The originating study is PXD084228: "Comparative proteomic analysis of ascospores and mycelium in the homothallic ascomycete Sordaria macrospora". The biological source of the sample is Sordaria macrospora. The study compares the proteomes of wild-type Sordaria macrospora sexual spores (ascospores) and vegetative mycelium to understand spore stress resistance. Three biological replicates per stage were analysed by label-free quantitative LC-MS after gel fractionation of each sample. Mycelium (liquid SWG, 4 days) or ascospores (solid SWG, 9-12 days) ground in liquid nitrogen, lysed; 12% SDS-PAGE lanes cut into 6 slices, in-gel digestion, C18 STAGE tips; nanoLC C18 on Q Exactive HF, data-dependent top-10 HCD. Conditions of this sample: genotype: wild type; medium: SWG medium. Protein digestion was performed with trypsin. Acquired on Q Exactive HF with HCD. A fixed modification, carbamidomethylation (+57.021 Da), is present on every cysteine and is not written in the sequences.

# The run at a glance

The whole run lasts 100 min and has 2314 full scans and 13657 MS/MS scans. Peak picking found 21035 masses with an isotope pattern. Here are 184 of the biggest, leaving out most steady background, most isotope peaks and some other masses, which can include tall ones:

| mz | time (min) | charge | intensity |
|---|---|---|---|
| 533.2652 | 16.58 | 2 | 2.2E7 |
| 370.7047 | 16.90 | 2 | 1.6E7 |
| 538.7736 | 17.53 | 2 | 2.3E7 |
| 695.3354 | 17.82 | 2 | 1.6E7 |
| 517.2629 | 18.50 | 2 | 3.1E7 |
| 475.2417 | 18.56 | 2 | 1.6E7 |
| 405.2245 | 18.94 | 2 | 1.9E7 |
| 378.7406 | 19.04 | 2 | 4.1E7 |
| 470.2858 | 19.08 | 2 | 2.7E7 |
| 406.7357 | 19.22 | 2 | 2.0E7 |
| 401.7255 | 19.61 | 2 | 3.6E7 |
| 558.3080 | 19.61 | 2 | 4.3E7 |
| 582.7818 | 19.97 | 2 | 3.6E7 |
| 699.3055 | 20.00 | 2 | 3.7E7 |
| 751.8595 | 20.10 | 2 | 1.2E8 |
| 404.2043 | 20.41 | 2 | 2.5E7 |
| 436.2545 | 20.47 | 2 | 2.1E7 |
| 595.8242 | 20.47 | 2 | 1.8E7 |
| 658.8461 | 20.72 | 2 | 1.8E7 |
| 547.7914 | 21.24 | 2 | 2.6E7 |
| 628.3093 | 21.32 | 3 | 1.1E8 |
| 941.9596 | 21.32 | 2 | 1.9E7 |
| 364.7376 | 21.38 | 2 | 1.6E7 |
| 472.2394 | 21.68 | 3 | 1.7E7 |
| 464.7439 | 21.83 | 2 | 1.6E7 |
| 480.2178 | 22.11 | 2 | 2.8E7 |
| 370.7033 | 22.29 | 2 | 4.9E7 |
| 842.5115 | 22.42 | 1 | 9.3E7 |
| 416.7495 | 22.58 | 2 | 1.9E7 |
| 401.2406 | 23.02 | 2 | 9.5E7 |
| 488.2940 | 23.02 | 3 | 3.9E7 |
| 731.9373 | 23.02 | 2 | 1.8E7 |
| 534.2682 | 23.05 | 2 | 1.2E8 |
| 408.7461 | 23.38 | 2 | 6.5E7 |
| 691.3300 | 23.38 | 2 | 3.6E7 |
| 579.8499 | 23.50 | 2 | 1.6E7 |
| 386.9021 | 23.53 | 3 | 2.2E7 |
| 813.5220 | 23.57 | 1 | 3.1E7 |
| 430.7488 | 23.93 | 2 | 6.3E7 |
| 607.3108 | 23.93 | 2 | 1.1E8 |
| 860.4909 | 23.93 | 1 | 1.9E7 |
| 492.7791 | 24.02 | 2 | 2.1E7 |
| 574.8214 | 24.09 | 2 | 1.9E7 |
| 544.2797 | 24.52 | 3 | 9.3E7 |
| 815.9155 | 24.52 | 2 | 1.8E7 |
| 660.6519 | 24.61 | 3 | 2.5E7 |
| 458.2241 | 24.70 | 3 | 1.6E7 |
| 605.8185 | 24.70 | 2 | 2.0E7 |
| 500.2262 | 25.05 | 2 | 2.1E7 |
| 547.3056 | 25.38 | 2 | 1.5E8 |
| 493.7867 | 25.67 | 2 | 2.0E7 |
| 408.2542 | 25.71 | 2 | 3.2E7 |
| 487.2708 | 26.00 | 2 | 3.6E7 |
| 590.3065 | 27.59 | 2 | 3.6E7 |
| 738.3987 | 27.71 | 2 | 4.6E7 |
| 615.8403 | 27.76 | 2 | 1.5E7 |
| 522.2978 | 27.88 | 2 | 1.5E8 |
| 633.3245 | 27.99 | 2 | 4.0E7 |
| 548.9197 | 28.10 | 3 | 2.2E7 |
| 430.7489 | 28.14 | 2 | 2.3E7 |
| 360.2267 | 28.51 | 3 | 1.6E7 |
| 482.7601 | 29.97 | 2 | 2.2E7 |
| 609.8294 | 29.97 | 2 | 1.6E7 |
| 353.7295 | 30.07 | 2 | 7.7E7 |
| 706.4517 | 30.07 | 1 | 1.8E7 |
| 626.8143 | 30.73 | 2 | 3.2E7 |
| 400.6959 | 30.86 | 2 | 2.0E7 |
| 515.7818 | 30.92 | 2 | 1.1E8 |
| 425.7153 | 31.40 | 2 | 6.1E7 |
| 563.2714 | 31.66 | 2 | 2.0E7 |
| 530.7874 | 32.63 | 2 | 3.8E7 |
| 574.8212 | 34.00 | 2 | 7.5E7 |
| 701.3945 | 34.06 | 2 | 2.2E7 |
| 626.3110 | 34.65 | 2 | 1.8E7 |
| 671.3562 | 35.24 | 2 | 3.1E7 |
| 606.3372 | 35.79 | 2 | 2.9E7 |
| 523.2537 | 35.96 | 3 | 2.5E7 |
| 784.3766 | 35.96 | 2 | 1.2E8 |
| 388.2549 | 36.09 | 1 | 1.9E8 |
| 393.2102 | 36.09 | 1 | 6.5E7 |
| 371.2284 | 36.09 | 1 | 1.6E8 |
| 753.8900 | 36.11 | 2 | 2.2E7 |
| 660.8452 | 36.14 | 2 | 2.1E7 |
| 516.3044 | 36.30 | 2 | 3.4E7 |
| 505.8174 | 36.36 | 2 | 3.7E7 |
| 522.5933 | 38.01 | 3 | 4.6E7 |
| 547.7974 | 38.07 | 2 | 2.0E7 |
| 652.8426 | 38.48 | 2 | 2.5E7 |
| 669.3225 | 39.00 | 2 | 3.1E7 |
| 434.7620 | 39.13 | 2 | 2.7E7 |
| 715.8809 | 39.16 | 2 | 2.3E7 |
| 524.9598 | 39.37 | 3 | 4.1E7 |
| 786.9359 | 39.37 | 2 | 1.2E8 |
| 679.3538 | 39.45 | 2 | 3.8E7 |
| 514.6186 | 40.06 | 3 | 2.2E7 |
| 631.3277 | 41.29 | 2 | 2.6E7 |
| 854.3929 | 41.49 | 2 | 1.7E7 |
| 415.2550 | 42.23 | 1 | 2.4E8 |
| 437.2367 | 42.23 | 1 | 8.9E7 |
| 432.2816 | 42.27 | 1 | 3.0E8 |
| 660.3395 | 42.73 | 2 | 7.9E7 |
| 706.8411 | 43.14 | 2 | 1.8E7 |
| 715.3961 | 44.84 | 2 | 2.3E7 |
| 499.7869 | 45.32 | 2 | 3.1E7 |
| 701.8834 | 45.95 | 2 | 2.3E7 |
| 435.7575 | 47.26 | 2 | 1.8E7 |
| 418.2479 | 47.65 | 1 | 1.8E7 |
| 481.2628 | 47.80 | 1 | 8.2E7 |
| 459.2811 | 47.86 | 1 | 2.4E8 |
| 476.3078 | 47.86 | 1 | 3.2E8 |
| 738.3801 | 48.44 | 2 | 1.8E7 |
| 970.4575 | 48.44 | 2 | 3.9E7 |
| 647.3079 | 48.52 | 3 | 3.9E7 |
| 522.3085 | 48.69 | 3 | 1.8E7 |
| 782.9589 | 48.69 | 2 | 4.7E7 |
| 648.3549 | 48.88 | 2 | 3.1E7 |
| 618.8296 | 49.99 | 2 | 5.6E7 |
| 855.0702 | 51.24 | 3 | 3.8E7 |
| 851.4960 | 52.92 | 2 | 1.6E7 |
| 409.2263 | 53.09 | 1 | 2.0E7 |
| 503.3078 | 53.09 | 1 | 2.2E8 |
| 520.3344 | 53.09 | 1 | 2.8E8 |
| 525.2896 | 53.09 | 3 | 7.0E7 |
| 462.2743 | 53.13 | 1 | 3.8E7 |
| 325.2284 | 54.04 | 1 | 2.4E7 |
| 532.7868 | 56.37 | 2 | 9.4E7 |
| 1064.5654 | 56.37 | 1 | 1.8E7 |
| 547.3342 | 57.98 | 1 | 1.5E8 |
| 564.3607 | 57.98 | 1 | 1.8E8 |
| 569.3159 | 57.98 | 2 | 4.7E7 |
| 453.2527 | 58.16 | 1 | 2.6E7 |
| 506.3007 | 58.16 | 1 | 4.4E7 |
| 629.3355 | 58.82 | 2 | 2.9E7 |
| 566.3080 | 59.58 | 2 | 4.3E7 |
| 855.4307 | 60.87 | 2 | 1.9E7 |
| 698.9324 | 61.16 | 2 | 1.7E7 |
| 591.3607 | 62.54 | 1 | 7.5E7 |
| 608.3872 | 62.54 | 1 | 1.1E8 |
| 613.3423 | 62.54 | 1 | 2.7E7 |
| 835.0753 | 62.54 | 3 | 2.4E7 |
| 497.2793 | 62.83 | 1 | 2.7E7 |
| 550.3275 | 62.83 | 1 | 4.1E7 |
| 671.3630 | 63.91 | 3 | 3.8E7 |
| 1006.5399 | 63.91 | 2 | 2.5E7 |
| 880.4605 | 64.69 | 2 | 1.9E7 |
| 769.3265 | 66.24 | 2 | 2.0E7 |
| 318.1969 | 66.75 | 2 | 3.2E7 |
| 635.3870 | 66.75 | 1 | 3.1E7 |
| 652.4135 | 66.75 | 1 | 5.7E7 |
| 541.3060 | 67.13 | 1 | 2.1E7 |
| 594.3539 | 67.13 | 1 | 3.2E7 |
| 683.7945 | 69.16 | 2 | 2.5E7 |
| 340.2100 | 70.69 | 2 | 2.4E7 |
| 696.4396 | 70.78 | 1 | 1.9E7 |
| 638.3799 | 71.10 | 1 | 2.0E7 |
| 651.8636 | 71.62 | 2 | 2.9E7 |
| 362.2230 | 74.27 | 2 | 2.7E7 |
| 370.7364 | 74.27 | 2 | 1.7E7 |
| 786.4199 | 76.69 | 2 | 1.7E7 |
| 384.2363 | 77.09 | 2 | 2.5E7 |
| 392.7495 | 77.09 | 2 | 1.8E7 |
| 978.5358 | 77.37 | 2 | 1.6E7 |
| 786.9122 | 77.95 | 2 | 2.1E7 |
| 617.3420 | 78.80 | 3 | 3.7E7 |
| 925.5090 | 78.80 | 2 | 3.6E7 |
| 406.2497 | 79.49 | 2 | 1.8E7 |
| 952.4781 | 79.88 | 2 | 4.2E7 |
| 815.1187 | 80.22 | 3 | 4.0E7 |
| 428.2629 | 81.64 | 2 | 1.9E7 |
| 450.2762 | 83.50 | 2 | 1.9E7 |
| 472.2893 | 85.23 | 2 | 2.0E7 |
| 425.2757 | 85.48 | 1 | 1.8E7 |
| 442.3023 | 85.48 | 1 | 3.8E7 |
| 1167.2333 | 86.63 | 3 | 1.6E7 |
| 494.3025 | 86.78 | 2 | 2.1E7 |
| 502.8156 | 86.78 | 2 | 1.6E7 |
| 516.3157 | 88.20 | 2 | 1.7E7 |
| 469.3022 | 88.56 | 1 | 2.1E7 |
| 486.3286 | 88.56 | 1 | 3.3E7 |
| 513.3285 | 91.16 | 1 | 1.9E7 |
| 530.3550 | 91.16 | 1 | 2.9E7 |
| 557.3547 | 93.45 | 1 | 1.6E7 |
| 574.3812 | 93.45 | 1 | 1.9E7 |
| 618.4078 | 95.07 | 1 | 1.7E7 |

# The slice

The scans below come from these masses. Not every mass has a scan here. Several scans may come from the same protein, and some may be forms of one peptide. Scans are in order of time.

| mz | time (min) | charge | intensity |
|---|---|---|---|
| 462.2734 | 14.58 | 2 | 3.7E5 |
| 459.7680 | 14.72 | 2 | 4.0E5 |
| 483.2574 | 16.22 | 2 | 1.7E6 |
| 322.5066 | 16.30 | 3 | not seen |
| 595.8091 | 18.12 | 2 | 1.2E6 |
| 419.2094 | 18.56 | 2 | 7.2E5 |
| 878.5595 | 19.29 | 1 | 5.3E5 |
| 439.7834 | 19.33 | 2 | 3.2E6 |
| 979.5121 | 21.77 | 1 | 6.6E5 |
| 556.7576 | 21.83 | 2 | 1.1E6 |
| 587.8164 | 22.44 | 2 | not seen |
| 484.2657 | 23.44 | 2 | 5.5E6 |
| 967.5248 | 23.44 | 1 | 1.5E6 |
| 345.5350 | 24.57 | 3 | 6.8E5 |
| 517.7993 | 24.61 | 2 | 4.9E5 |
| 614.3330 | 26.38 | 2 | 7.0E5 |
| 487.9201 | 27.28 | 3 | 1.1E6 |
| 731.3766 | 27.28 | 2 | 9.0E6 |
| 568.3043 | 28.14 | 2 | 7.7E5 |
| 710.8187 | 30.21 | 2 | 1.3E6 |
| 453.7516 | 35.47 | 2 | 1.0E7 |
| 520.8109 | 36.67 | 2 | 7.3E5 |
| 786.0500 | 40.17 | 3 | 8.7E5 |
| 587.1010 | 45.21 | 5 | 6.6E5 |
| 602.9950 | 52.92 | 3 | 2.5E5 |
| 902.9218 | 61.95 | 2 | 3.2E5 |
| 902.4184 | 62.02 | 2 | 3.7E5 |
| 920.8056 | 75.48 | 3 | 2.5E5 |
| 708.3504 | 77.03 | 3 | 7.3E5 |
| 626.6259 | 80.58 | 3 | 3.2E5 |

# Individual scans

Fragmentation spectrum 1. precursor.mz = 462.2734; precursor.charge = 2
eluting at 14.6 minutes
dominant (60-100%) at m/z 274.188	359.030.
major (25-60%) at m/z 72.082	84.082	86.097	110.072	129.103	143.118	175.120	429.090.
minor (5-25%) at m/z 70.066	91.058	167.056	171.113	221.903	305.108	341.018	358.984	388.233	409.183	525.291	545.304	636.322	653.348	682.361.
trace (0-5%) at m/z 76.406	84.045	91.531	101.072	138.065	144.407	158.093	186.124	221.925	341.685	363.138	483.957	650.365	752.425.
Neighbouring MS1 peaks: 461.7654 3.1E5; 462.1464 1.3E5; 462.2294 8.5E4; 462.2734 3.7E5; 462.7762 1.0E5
Explained peaks: immonium V = 72.082 | immonium K-NH3 = 84.082 | immonium L/I = 86.097 | immonium H = 110.072 | y1-NH3 = 158.093 | y1 = 175.120 | y2 = 274.188 | y6²⁺ = 341.685 | internal-HGVD = 409.183 | y5 = 545.304 | b6 = 650.365 | y6 = 682.361
Hits:
- KLHGVDVR (confidence 95%)

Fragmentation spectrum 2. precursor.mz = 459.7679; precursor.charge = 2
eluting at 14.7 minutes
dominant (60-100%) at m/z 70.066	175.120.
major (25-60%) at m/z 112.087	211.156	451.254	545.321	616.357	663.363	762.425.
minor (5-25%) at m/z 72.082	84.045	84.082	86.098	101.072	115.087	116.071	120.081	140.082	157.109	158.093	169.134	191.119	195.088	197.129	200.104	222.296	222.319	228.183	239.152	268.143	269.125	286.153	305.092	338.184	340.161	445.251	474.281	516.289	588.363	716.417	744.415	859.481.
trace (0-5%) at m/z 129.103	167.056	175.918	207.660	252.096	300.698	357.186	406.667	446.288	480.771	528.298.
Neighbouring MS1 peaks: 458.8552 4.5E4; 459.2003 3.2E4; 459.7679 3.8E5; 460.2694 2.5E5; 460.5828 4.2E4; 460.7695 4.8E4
Explained peaks: immonium V = 72.082 | immonium Q-NH3 = 84.045 | immonium Q = 101.072 | immonium R-NH3 = 112.087 | immonium F = 120.081 | y1-H2O = 157.109 | y1-NH3 = 158.093 | y1 = 175.120 | internal-AQ = 200.104 | a2 = 228.183 | b2-NH3 = 239.152 | y2-NH3 = 286.153 | y3-NH3 = 357.186 | y4 = 445.251 | a4 = 446.288 | precursor-NH3²⁺ = 451.254 | b4 = 474.281 | y5 = 516.289 | b5-NH3 = 528.298 | b5 = 545.321 | a6 = 588.363 | b6 = 616.357 | y6 = 663.363 | a7 = 716.417 | b7 = 744.415 | y7 = 762.425
Hits:
- RVFAAAQR (confidence 99%)

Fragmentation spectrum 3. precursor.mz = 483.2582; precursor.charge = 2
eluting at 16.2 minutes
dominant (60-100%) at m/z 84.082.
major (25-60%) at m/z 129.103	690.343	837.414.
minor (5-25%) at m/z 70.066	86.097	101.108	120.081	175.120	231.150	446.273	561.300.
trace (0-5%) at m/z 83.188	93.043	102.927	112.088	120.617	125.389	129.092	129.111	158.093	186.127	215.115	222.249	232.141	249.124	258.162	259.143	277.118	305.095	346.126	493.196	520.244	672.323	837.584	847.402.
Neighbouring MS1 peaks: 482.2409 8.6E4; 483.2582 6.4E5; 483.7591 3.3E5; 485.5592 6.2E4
Explained peaks: immonium K-NH3 = 84.082 | immonium L/I = 86.097 | a1 = 101.108 | immonium R-NH3 = 112.088 | immonium F = 120.081 | y1-NH3 = 158.093 | y1 = 175.120 | y2-NH3 = 215.115 | y2 = 232.141 | internal-FE-CO = 249.124 | b2-H2O = 258.162 | b2-NH3 = 259.143 | internal-FE = 277.118 | internal-EDT = 346.126 | y4 = 446.273 | internal-FEDT = 493.196 | b4 = 520.244 | y5 = 561.300 | y6 = 690.343 | y7 = 837.414
Hits:
- KFEDTIGR (confidence 99%)

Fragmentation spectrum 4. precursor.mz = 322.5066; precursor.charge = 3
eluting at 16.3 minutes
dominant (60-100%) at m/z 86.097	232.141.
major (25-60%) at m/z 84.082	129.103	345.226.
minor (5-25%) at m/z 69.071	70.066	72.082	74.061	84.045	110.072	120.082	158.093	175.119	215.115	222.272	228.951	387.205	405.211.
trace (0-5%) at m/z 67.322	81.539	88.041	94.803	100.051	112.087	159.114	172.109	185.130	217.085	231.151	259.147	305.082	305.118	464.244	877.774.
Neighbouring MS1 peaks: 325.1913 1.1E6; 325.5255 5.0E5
Explained peaks: immonium T = 74.061 | immonium E-H2O = 84.045 | immonium K-NH3 = 84.082 | immonium L/I = 86.097 | immonium D = 88.041 | immonium R-NH3 = 112.087 | immonium F = 120.082 | y1-NH3 = 158.093 | y1 = 175.119 | y2-NH3 = 215.115 | y2 = 232.141 | b2-NH3 = 259.147 | y3 = 345.226 | b3-H2O = 387.205 | b3 = 405.211
Hits:
- KFEDTIGR (confidence 95%)

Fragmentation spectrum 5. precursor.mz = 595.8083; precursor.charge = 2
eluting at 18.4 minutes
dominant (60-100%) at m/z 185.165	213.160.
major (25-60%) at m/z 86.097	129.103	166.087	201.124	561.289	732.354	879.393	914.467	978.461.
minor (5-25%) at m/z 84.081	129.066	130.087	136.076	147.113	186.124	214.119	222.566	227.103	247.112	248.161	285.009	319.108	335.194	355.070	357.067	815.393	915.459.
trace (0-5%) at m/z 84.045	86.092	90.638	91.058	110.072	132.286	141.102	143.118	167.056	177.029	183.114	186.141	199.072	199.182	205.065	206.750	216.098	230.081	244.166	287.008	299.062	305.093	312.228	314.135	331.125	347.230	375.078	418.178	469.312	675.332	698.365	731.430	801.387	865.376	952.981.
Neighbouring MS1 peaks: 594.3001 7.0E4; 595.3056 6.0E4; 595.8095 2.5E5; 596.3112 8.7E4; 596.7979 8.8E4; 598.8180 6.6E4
Explained peaks: immonium E-H2O = 84.045 | immonium K-NH3 = 84.081 | immonium L/I = 86.097 | y1-H2O = 129.103 | y1-NH3 = 130.087 | y1 = 147.113 | a2 = 185.165 | internal-M[+15.9949]G = 205.065 | b2 = 213.160 | internal-PE = 227.103 | internal-VM[+15.9949] = 247.112 | y2 = 248.161 | b3 = 312.228 | internal-PES = 314.135 | internal-M[+15.9949]GN = 319.108 | y3 = 335.194 | internal-VM[+15.9949]GN = 418.178 | y5 = 561.289 | y6 = 675.332 | y7 = 732.354 | y8-CH4SO = 815.393 | y8 = 879.393 | y9 = 978.461
Hits:
- VLVM[+15.9949]GNPESTK (confidence 99%)

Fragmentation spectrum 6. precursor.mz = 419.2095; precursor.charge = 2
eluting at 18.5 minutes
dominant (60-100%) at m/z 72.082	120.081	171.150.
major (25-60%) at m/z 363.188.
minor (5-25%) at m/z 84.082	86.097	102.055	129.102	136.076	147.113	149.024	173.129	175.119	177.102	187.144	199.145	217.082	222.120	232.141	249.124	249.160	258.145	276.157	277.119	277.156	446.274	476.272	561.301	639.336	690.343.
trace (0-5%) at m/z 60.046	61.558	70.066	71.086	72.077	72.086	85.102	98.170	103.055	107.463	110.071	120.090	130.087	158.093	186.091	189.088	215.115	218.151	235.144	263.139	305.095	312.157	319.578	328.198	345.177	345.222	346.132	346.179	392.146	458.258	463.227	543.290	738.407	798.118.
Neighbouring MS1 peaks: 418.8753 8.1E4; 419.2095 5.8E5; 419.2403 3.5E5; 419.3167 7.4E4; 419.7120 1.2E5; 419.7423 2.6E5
Relative to scan 4, the neutral mass is about 128.09 Da lighter. Recurring here: scan 4's y1, y2 and y3. Shifted by that mass: scan 4's b3 to 277.119 (b2 here).
Explained peaks: immonium L/I = 86.097 | immonium E = 102.055 | immonium F = 120.081 | y1-NH3 = 158.093 | y1 = 175.119 | y2-NH3 = 215.115 | y2 = 232.141 | a2 = 249.124 | b2 = 277.119 | y3-NH3 = 328.198 | y3 = 345.222 | b3 = 392.146 | y4 = 446.274 | y5-H2O = 543.290 | y5 = 561.301 | y6 = 690.343
Hits:
- FEDTIGR (confidence 99%)
Looks chimeric with: VVYLSEK, 2+, precursor 419.24. Ions: y1 = 147.113 | b2 = 199.145 | y2 = 276.157 | y3 = 363.188 | y4 = 476.272 | y5 = 639.336 | y6 = 738.407

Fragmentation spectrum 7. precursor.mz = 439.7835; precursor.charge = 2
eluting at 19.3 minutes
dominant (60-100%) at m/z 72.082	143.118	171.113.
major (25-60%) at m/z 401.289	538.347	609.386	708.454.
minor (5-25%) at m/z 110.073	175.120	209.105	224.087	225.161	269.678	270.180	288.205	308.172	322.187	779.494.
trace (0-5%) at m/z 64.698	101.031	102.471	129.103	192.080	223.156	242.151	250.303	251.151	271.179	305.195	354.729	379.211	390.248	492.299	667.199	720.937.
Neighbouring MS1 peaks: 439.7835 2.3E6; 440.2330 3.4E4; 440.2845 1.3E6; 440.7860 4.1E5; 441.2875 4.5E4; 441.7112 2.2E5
Explained peaks: immonium V = 72.082 | immonium H = 110.073 | a2 = 143.118 | b2 = 171.113 | y1 = 175.120 | internal-AH = 209.105 | internal-HI-CO = 223.156 | internal-AVA = 242.151 | internal-HI = 251.151 | y4²⁺ = 269.678 | b3 = 270.180 | y2-NH3 = 271.179 | y2 = 288.205 | y5²⁺ = 305.195 | internal-VAH = 308.172 | internal-AHI = 322.187 | y6²⁺ = 354.729 | internal-AVAH = 379.211 | y7²⁺ = 390.248 | y3 = 401.289 | y4 = 538.347 | y5 = 609.386 | y6 = 708.454 | y7 = 779.494
Hits:
- VAVAHILR (confidence 99%)

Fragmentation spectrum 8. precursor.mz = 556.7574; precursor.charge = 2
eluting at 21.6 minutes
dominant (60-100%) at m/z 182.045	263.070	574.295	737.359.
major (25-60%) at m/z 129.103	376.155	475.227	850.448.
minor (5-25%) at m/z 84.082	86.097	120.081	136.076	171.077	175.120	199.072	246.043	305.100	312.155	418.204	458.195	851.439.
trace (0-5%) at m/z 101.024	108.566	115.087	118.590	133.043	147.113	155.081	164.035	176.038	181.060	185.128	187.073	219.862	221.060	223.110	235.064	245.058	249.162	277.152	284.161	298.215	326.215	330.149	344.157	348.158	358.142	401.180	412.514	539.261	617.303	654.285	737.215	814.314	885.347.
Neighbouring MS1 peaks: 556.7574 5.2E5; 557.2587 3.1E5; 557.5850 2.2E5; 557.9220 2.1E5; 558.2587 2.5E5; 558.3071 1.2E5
Explained peaks: immonium L/I = 86.097 | immonium Y = 136.076 | y1 = 175.120 | internal-GE = 187.073 | b2-CH4SO = 199.072 | b2-H2O = 245.058 | b2 = 263.070 | b3-CH4SO = 312.155 | y3-NH3 = 344.157 | a3 = 348.158 | b3-H2O = 358.142 | b3 = 376.155 | y4-NH3 = 401.180 | y4 = 418.204 | y5-NH3 = 458.195 | y5 = 475.227 | y6 = 574.295 | y7 = 737.359 | y8 = 850.448
Hits:
- DM[+15.9949]LYVGGGER (confidence 99%)

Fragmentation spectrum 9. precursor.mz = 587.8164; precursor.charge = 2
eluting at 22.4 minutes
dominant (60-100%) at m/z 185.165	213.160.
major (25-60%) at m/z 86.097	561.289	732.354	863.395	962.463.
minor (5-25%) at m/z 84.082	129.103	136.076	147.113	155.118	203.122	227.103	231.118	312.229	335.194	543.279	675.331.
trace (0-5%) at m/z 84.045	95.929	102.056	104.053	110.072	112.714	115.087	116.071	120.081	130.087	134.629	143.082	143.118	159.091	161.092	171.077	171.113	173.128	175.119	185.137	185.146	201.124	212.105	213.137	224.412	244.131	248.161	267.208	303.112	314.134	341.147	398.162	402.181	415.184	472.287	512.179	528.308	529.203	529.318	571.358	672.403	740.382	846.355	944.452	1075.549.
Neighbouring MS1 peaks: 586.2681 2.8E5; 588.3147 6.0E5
Relative to scan 5, this peptide measures about 15.98 Da lighter. Shared peaks include scan 5's b2, b3, y1, y2, y3, y5, y6 and y7. Moved by the same mass: scan 5's y8 to 863.395, y9 to 962.463.
Explained peaks: immonium E-H2O = 84.045 | immonium K-NH3 = 84.082 | immonium L/I = 86.097 | immonium E = 102.056 | immonium M = 104.053 | y1-H2O = 129.103 | y1-NH3 = 130.087 | y1 = 147.113 | a2 = 185.165 | internal-VM-CO = 203.122 | internal-NP = 212.105 | b2 = 213.160 | internal-PE = 227.103 | internal-VM = 231.118 | y2 = 248.161 | internal-MGN = 303.112 | b3 = 312.229 | internal-PES = 314.134 | y3 = 335.194 | internal-NPE = 341.147 | internal-VMGN = 402.181 | internal-PEST = 415.184 | y5-H2O = 543.279 | y5 = 561.289 | y6 = 675.331 | y7 = 732.354 | y8 = 863.395 | y9-H2O = 944.452 | y9 = 962.463 | y10 = 1075.549
Hits:
- VLVMGNPESTK (confidence 99%)

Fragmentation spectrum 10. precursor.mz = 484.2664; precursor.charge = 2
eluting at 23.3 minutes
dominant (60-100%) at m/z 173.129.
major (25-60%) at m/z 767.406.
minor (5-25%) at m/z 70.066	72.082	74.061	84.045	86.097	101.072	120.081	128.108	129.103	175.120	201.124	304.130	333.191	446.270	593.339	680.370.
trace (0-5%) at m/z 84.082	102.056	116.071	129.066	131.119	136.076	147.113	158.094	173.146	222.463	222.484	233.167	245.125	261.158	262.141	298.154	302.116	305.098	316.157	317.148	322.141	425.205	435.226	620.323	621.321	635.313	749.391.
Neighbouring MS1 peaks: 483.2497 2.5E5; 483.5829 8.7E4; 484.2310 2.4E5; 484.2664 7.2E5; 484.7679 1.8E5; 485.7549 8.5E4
Explained peaks: immonium V = 72.082 | a1 = 74.061 | immonium L/I = 86.097 | immonium F = 120.081 | y1-NH3 = 158.094 | a2 = 173.129 | y1 = 175.120 | b2 = 201.124 | y2-NH3 = 245.125 | internal-SSF-H2O = 304.130 | y3-NH3 = 316.157 | internal-SSF = 322.141 | y3 = 333.191 | internal-SSFI = 435.226 | y4 = 446.270 | y5 = 593.339 | y6 = 680.370 | y7-H2O = 749.391 | y7 = 767.406
Hits:
- TVSSFIASR (confidence 99%)

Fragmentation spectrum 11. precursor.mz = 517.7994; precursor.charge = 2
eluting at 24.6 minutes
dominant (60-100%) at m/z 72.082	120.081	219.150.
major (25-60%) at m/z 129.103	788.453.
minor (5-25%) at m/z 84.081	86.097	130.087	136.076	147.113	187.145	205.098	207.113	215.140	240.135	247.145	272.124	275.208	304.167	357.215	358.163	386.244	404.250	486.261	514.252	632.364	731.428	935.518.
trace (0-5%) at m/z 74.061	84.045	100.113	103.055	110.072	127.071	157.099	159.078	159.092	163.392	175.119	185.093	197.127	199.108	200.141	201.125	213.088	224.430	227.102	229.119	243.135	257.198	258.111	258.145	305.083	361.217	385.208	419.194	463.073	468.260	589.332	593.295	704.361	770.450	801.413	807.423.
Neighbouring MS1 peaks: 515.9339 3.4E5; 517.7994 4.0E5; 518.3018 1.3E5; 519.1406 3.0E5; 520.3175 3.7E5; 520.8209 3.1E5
Explained peaks: immonium V = 72.082 | immonium E-H2O = 84.045 | immonium K-NH3 = 84.081 | immonium L/I = 86.097 | immonium F = 120.081 | y1-H2O = 129.103 | y1-NH3 = 130.087 | y1 = 147.113 | internal-GV = 157.099 | internal-DL-CO = 201.125 | internal-FG = 205.098 | internal-LE-CO = 215.140 | a2 = 219.150 | internal-DL = 229.119 | internal-EK-H2O = 240.135 | internal-LE = 243.135 | b2 = 247.145 | y2-H2O = 257.198 | internal-EK = 258.145 | internal-GVD = 272.124 | y2 = 275.208 | b3 = 304.167 | y6-H2O²⁺ = 357.215 | internal-DLE = 358.163 | internal-GVDL = 385.208 | y3-H2O = 386.244 | y3 = 404.250 | internal-FGVD = 419.194 | y8²⁺ = 468.260 | internal-DLEK = 486.261 | y5 = 632.364 | y6 = 731.428 | y7-H2O = 770.450 | y7 = 788.453 | y8 = 935.518
Hits:
- VFGVDLEKK (confidence 99%)

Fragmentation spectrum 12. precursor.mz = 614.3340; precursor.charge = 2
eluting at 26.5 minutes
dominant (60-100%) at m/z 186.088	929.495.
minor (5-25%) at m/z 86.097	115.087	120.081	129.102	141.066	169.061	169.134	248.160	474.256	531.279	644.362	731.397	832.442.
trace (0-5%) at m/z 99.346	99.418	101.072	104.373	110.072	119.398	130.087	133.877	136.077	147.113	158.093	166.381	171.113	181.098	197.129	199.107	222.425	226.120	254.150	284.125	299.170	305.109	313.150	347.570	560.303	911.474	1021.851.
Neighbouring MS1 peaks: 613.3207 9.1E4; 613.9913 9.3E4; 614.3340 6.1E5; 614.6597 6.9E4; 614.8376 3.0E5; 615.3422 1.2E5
Explained peaks: immonium L/I = 86.097 | y1-H2O = 129.102 | y1-NH3 = 130.087 | y1 = 147.113 | a2 = 158.093 | b2-NH3 = 169.061 | internal-LG = 171.113 | internal-PT-H2O = 181.098 | b2 = 186.088 | internal-PT = 199.107 | y2 = 248.160 | internal-GPE = 284.125 | b3 = 299.170 | y4 = 474.256 | y5 = 531.279 | y6 = 644.362 | y7 = 731.397 | y8 = 832.442 | y9-H2O = 911.474 | y9 = 929.495
Hits:
- ANLPTSLGPETK (confidence 99%)

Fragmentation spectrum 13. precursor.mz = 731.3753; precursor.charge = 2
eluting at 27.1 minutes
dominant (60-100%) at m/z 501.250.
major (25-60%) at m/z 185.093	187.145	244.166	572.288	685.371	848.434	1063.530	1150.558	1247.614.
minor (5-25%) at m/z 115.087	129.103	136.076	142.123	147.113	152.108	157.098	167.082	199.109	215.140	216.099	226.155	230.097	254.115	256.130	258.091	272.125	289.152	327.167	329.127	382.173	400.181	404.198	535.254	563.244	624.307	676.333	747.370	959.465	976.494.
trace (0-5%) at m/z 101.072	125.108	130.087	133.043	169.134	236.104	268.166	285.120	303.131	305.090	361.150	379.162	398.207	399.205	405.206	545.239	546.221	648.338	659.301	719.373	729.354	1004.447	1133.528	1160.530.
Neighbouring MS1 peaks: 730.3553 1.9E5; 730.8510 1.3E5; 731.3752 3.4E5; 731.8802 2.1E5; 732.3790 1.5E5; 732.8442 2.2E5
Explained peaks: immonium Q = 101.072 | y1-H2O = 129.103 | y1-NH3 = 130.087 | immonium C(cam) = 133.043 | immonium Y = 136.076 | y1 = 147.113 | internal-PS-CO = 157.098 | internal-PS-H2O = 167.082 | internal-PS = 185.093 | a2 = 187.145 | internal-TP = 199.109 | b2 = 215.140 | internal-SQ = 216.099 | y2-H2O = 226.155 | internal-PC-CO = 230.097 | y2 = 244.166 | internal-PSS-H2O = 254.115 | internal-PC = 258.091 | internal-PSS = 272.125 | internal-SSQ-H2O = 285.120 | internal-SSQ = 303.131 | internal-APC = 329.127 | internal-SQY-H2O = 361.150 | internal-SQY = 379.162 | internal-PSSQ = 400.181 | y3 = 404.198 | y4 = 501.250 | internal-PSSQY = 563.244 | y5 = 572.288 | y11²⁺ = 624.307 | internal-PSSQYL = 676.333 | y6 = 685.371 | y7 = 848.434 | y8-NH3 = 959.465 | y8 = 976.494 | y9 = 1063.530 | y10-NH3 = 1133.528 | y10 = 1150.558 | y11 = 1247.614
Hits:
- LTPSSQYLAPCPK (confidence 99%)

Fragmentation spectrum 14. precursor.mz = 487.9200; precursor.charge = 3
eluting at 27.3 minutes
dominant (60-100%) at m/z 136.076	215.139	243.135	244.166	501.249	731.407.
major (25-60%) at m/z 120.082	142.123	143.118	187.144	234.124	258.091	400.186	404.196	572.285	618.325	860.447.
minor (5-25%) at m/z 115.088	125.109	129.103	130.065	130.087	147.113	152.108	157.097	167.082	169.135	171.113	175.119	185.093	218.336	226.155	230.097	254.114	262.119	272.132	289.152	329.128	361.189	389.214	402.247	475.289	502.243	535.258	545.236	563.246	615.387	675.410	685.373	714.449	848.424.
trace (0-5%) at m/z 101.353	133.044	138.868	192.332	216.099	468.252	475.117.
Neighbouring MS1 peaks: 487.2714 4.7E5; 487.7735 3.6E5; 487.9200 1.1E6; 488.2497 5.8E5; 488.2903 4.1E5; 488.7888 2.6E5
Same neutral mass as scan 13, in a different charge state and at about the same time. Shared peaks include that scan's b2, y1, y2, y3, y4, y5 and y6.
Explained peaks: y1-H2O = 129.103 | y1-NH3 = 130.087 | immonium C(cam) = 133.044 | immonium Y = 136.076 | y1 = 147.113 | internal-PS-CO = 157.097 | internal-PS-H2O = 167.082 | internal-PS = 185.093 | a2 = 187.144 | b2 = 215.139 | internal-SQ = 216.099 | y2-H2O = 226.155 | internal-PC-CO = 230.097 | y2 = 244.166 | internal-PC = 258.091 | internal-APC = 329.128 | internal-PSSQ = 400.186 | y3 = 404.196 | y4 = 501.249 | internal-PSSQY = 563.246 | y5 = 572.285 | y6 = 685.373
Hits:
- LTPSSQYLAPCPK (confidence 99%)
Looks chimeric with: NFVIINQK, 2+, precursor 488.29. Ions: b2 = 262.119 | b3 = 361.189 | y3 = 389.214 | y5 = 615.387 | y6 = 714.449

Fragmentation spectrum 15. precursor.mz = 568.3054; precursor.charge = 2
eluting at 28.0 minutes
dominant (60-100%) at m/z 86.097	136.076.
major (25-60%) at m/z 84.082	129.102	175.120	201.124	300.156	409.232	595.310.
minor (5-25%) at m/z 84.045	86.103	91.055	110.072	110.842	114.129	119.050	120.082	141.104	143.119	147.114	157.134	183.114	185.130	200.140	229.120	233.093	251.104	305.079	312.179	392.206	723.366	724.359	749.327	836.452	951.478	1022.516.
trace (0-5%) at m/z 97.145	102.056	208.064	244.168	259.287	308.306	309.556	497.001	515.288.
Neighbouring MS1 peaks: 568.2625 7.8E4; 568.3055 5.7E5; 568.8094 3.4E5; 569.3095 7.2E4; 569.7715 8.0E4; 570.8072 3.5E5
Explained peaks: immonium Q-NH3 = 84.045 | immonium L/I = 86.097 | immonium H = 110.072 | a2 = 157.134 | y1 = 175.120 | b2 = 185.130 | internal-DI-CO = 201.124 | internal-DI = 229.120 | b3 = 300.156 | y2 = 312.179 | y3-NH3 = 392.206 | y3 = 409.232 | y4 = 595.310 | y5 = 723.366 | y6 = 836.452 | y7 = 951.478 | y8 = 1022.516
Hits:
- LADIQWPHR (confidence 99%)

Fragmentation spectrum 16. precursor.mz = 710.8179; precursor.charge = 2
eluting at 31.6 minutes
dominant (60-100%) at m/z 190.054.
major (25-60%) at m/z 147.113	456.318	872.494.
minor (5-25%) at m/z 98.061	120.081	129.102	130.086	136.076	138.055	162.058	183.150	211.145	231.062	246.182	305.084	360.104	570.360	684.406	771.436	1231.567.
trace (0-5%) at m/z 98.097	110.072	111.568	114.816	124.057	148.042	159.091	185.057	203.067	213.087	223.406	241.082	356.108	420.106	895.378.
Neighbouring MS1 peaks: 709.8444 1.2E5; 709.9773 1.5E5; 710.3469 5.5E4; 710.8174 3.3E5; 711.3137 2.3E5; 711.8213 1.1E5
Explained peaks: y1-H2O = 129.102 | y1-NH3 = 130.086 | y1 = 147.113 | a1 = 162.058 | internal-PI-CO = 183.150 | b1 = 190.054 | internal-DD-CO = 203.067 | internal-PI = 211.145 | internal-DD = 231.062 | b2-CH4SO = 241.082 | y2 = 246.182 | b2 = 305.084 | b3-CH4SO = 356.108 | internal-DDE = 360.104 | b3 = 420.106 | y4 = 456.318 | y5 = 570.360 | y6 = 684.406 | y7 = 771.436 | y8 = 872.494 | y11 = 1231.567
Hits:
- [+42.0106]-M[+15.9949]DDETSNNPIVK (confidence 99%)

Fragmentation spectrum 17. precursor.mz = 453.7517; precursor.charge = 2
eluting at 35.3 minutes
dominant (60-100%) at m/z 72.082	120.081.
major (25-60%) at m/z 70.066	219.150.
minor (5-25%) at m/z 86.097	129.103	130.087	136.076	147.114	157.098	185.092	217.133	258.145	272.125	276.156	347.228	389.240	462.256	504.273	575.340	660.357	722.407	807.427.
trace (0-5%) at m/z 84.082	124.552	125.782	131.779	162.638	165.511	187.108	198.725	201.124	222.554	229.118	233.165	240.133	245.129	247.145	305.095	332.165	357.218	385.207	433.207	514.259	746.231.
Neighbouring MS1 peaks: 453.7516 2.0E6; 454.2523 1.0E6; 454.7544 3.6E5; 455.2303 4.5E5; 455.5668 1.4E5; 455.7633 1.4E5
Against scan 11, this peptide measures about 128.10 Da lighter. Shared peaks include scan 11's b2 and y1. Shifted by that mass: that scan's y3 to 276.156 (y2 here), y5 to 504.273 (y4 here), y7 to 660.357 (y6 here), y8 to 807.427 (y7 here).
Explained peaks: immonium V = 72.082 | immonium K-NH3 = 84.082 | immonium L/I = 86.097 | immonium F = 120.081 | y1-H2O = 129.103 | y1-NH3 = 130.087 | y1 = 147.114 | internal-GV = 157.098 | internal-DL-CO = 201.124 | a2 = 219.150 | internal-DL = 229.118 | b2 = 247.145 | y2-H2O = 258.145 | internal-GVD = 272.125 | y2 = 276.156 | internal-GVDL = 385.207 | y3 = 389.240 | y4 = 504.273 | y6 = 660.357 | y7 = 807.427
Hits:
- VFGVDLEK (confidence 90%)

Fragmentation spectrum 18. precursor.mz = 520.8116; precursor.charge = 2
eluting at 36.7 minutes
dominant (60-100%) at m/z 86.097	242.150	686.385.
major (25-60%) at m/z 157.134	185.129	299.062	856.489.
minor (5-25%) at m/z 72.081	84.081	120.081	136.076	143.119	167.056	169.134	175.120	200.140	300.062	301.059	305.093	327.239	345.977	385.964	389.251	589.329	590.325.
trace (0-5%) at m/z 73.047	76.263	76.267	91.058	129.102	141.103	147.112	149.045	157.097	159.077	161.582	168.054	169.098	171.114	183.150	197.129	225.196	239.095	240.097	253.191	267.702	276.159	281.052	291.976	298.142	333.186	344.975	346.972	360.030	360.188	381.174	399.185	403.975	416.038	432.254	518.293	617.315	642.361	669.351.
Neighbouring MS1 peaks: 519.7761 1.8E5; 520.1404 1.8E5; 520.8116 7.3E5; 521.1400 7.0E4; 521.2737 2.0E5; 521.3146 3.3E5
Explained peaks: immonium L/I = 86.097 | internal-PA-CO = 141.103 | internal-LG-CO = 143.119 | a2 = 157.134 | internal-PA = 169.098 | internal-LG = 171.114 | y1 = 175.120 | b2 = 185.129 | b3 = 242.150 | internal-PAE = 298.142 | y3 = 389.251 | internal-PAET = 399.185 | y4 = 518.293 | y5 = 589.329 | y6-NH3 = 669.351 | y6 = 686.385 | y8 = 856.489
Hits:
- ALGLPAETLR (confidence 99%)

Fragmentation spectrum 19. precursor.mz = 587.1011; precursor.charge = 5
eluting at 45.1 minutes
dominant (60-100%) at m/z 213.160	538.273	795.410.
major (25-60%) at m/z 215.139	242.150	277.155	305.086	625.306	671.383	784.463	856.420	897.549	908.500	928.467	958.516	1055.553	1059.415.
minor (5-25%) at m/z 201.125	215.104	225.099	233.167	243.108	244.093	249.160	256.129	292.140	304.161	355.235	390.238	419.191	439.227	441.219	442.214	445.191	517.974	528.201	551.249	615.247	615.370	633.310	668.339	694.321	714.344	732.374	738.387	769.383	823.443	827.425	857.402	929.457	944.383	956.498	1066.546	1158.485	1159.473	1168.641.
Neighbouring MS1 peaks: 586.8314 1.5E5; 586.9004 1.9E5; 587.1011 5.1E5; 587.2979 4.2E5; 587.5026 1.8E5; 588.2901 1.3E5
Explained peaks: b2 = 213.160 | internal-PGH = 292.140 | y2 = 304.161 | y3 = 441.219 | internal-DESL = 445.191 | y4 = 538.273 | y5 = 625.306 | y6 = 738.387 | b22³⁺ = 769.383 | y7 = 795.410 | y8 = 908.500 | b18-H2O²⁺ = 929.457 | y9 = 1055.553 | y10 = 1168.641
Hits:
- VLVDESLSHSSTDPGHTIFLGLSPHER isolated at M+1 (confidence 90%)

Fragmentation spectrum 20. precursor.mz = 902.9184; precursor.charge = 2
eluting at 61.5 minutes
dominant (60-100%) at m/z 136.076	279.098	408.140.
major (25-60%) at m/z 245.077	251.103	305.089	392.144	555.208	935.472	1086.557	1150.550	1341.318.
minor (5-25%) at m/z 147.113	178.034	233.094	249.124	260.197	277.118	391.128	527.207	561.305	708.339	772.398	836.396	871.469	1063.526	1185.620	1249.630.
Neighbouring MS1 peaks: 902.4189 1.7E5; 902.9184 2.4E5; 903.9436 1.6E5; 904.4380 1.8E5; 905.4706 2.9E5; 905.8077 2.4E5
Explained peaks: immonium Y = 136.076 | y1 = 147.113 | internal-DE = 245.077 | internal-EF-CO = 249.124 | a2 = 251.103 | y2 = 260.197 | internal-EF = 277.118 | b2 = 279.098 | internal-QM[+15.9949]D = 391.128 | internal-DEF = 392.144 | b3 = 408.140 | b4 = 555.208 | y4 = 561.305 | y5 = 708.339 | y6-CH4SO = 772.398 | y6 = 836.396 | y7-CH4SO = 871.469 | y7 = 935.472 | y8 = 1063.526 | y9-CH4SO = 1086.557 | y9 = 1150.550 | y10-CH4SO = 1185.620 | y10 = 1249.630
Hits:
- YDEFVSQVQM[+15.9949]DWIK isolated at M+1 (confidence 99%)

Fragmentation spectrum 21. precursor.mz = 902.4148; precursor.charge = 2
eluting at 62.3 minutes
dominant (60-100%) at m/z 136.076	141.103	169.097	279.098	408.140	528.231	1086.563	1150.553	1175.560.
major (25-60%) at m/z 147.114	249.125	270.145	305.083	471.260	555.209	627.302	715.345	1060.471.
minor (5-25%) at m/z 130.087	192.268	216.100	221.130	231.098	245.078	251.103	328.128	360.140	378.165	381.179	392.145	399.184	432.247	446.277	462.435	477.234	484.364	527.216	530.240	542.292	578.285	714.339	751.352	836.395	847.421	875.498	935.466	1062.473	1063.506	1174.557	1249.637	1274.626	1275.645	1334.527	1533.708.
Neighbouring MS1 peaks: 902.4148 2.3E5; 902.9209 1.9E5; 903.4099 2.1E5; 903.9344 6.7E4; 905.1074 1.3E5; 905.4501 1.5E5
Explained peaks: y1-NH3 = 130.087 | immonium Y = 136.076 | y1 = 147.114 | a2 = 251.103 | b2 = 279.098 | internal-DEF = 392.145 | b3 = 408.140 | y3 = 446.277 | a4 = 527.216 | b4 = 555.209 | y6 = 836.395 | y7 = 935.466 | y9-CH4SO = 1086.563 | y9 = 1150.553 | y10 = 1249.637
Hits:
- YDEFVSQVQM[+15.9949]DWIK (confidence 99%)

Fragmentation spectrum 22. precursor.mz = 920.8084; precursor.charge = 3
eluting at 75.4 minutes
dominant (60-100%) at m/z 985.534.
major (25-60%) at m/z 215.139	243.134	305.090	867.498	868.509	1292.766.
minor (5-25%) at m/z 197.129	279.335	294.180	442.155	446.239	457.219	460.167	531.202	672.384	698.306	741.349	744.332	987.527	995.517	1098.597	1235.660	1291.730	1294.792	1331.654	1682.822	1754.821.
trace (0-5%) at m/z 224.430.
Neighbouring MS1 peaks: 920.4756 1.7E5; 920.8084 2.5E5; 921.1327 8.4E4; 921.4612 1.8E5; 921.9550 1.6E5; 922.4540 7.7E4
Explained peaks: a2 = 215.139 | b2 = 243.134 | y4 = 446.239 | y9 = 985.534 | y10 = 1098.597 | y11 = 1235.660 | y16 = 1682.822
Hits:
- ELYSTWLLASSDASHLPSEILSSPR isolated at M+1 (confidence 90%)

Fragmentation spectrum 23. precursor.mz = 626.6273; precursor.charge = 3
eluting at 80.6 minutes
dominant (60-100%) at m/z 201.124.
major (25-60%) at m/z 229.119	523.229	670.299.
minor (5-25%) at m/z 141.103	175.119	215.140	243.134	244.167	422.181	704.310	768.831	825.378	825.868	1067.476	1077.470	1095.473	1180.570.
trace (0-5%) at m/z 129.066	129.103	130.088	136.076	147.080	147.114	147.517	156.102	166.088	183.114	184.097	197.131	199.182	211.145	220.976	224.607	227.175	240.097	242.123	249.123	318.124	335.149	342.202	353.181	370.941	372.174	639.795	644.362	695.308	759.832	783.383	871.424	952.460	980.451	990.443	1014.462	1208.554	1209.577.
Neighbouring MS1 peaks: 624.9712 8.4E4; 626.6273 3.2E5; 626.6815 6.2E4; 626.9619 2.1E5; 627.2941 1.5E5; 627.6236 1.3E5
Explained peaks: y1 = 175.119 | internal-LL-CO = 199.182 | a2 = 201.124 | internal-LE-CO = 215.140 | internal-LL = 227.175 | b2 = 229.119 | internal-LE = 243.134 | internal-FT = 249.123 | y2-NH3 = 318.124 | y2 = 335.149 | b3 = 342.202 | internal-LEE = 372.174 | y3 = 422.181 | y4 = 523.229 | y11²⁺ = 639.795 | y5 = 670.299 | y12-H2O²⁺ = 695.308 | y12²⁺ = 704.310 | y13-H2O²⁺ = 759.832 | y13²⁺ = 768.831 | y6 = 783.383 | y14²⁺ = 825.378 | b9-H2O = 990.443 | y9 = 1014.462 | b10-H2O = 1077.470 | b10 = 1095.473 | a11 = 1180.570 | b11 = 1208.554
Hits:
- DLLEEIEGSSLFTSCR + a sodium ion in place of a proton (+21.982 Da) (site open) (confidence 90%)

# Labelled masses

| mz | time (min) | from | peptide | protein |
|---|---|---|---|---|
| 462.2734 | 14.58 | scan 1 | KLHGVDVR | Uncharacterized protein (A0A8S8ZPW9) |
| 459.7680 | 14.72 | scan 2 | RVFAAAQR | Uncharacterized protein (A0A8S8ZPW9) |
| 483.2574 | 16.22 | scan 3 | KFEDTIGR | Uncharacterized protein (A0A8S8ZPW9) |
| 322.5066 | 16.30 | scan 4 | KFEDTIGR | Uncharacterized protein (A0A8S8ZPW9) |
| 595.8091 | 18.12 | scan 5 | VLVM[+15.9949]GNPESTK | Uncharacterized protein (A0A8S8ZPW9) |
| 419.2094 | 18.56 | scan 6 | FEDTIGR | Uncharacterized protein (A0A8S8ZPW9) |
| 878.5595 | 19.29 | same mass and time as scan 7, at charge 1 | VAVAHILR | Uncharacterized protein (A0A8S8ZPW9) |
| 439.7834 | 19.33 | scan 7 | VAVAHILR | Uncharacterized protein (A0A8S8ZPW9) |
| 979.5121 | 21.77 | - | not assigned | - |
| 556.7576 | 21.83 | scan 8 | DM[+15.9949]LYVGGGER | Uncharacterized protein (A0A8S8ZPW9) |
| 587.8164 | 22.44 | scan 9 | VLVMGNPESTK | Uncharacterized protein (A0A8S8ZPW9) |
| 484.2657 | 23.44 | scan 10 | TVSSFIASR | Uncharacterized protein (A0A8S8ZPW9) |
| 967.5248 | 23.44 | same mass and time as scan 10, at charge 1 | TVSSFIASR | Uncharacterized protein (A0A8S8ZPW9) |
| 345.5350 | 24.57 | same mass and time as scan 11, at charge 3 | VFGVDLEKK | Uncharacterized protein (A0A8S8ZPW9) |
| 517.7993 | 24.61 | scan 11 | VFGVDLEKK | Uncharacterized protein (A0A8S8ZPW9) |
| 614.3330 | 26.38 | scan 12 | ANLPTSLGPETK | spd1 |
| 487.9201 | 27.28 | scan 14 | LTPSSQYLAPCPK | Uncharacterized protein (A0A8S8ZPW9) |
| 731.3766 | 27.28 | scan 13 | LTPSSQYLAPCPK | Uncharacterized protein (A0A8S8ZPW9) |
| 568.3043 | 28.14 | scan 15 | LADIQWPHR | Uncharacterized protein (A0A8S8ZPW9) |
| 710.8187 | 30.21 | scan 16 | [+42.0106]-M[+15.9949]DDETSNNPIVK | Uncharacterized protein (A0A8S8ZPW9) |
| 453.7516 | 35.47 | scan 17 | VFGVDLEK | Uncharacterized protein (A0A8S8ZPW9) |
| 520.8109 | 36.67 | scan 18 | ALGLPAETLR | spd1 |
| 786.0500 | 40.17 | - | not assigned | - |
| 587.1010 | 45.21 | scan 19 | VLVDESLSHSSTDPGHTIFLGLSPHER isolated at M+1 | Uncharacterized protein (A0A8S8ZPW9) |
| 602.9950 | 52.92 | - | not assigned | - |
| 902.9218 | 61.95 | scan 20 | YDEFVSQVQM[+15.9949]DWIK isolated at M+1 | Uncharacterized protein (A0A8S8ZPW9) |
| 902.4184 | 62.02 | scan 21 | YDEFVSQVQM[+15.9949]DWIK | Uncharacterized protein (A0A8S8ZPW9) |
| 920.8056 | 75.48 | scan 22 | ELYSTWLLASSDASHLPSEILSSPR isolated at M+1 | spd1 |
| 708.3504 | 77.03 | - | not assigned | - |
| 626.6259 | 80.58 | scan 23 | DLLEEIEGSSLFTSCR, carrying a sodium ion in place of a proton (+21.982 Da) at an undetermined site | Uncharacterized protein (A0A8S8ZPW9) |

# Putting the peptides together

- Scans 1, 2, 3, 4, 5, 6, 7, 8, 9, 10, 11, 13, 14, 15, 16, 17, 19, 20, 21 and 23: 16 peptides of Uncharacterized protein (SMACR_08935, A0A8S8ZPW9). These scans cover residues 1-25, 28-38, 45-53, 121-129, 193-206, 216-223, 229-236, 266-275, 337-344, 371-378, 424-450, 468-476 and 508-523 of its 591 residues.
- Scans 12, 18 and 22: 3 peptides of Ubiquitin-like 1-activating enzyme E1A (spd1, A0A8S8ZGK6). These scans cover residues 197-208, 234-258 and 309-318 of its 470 residues.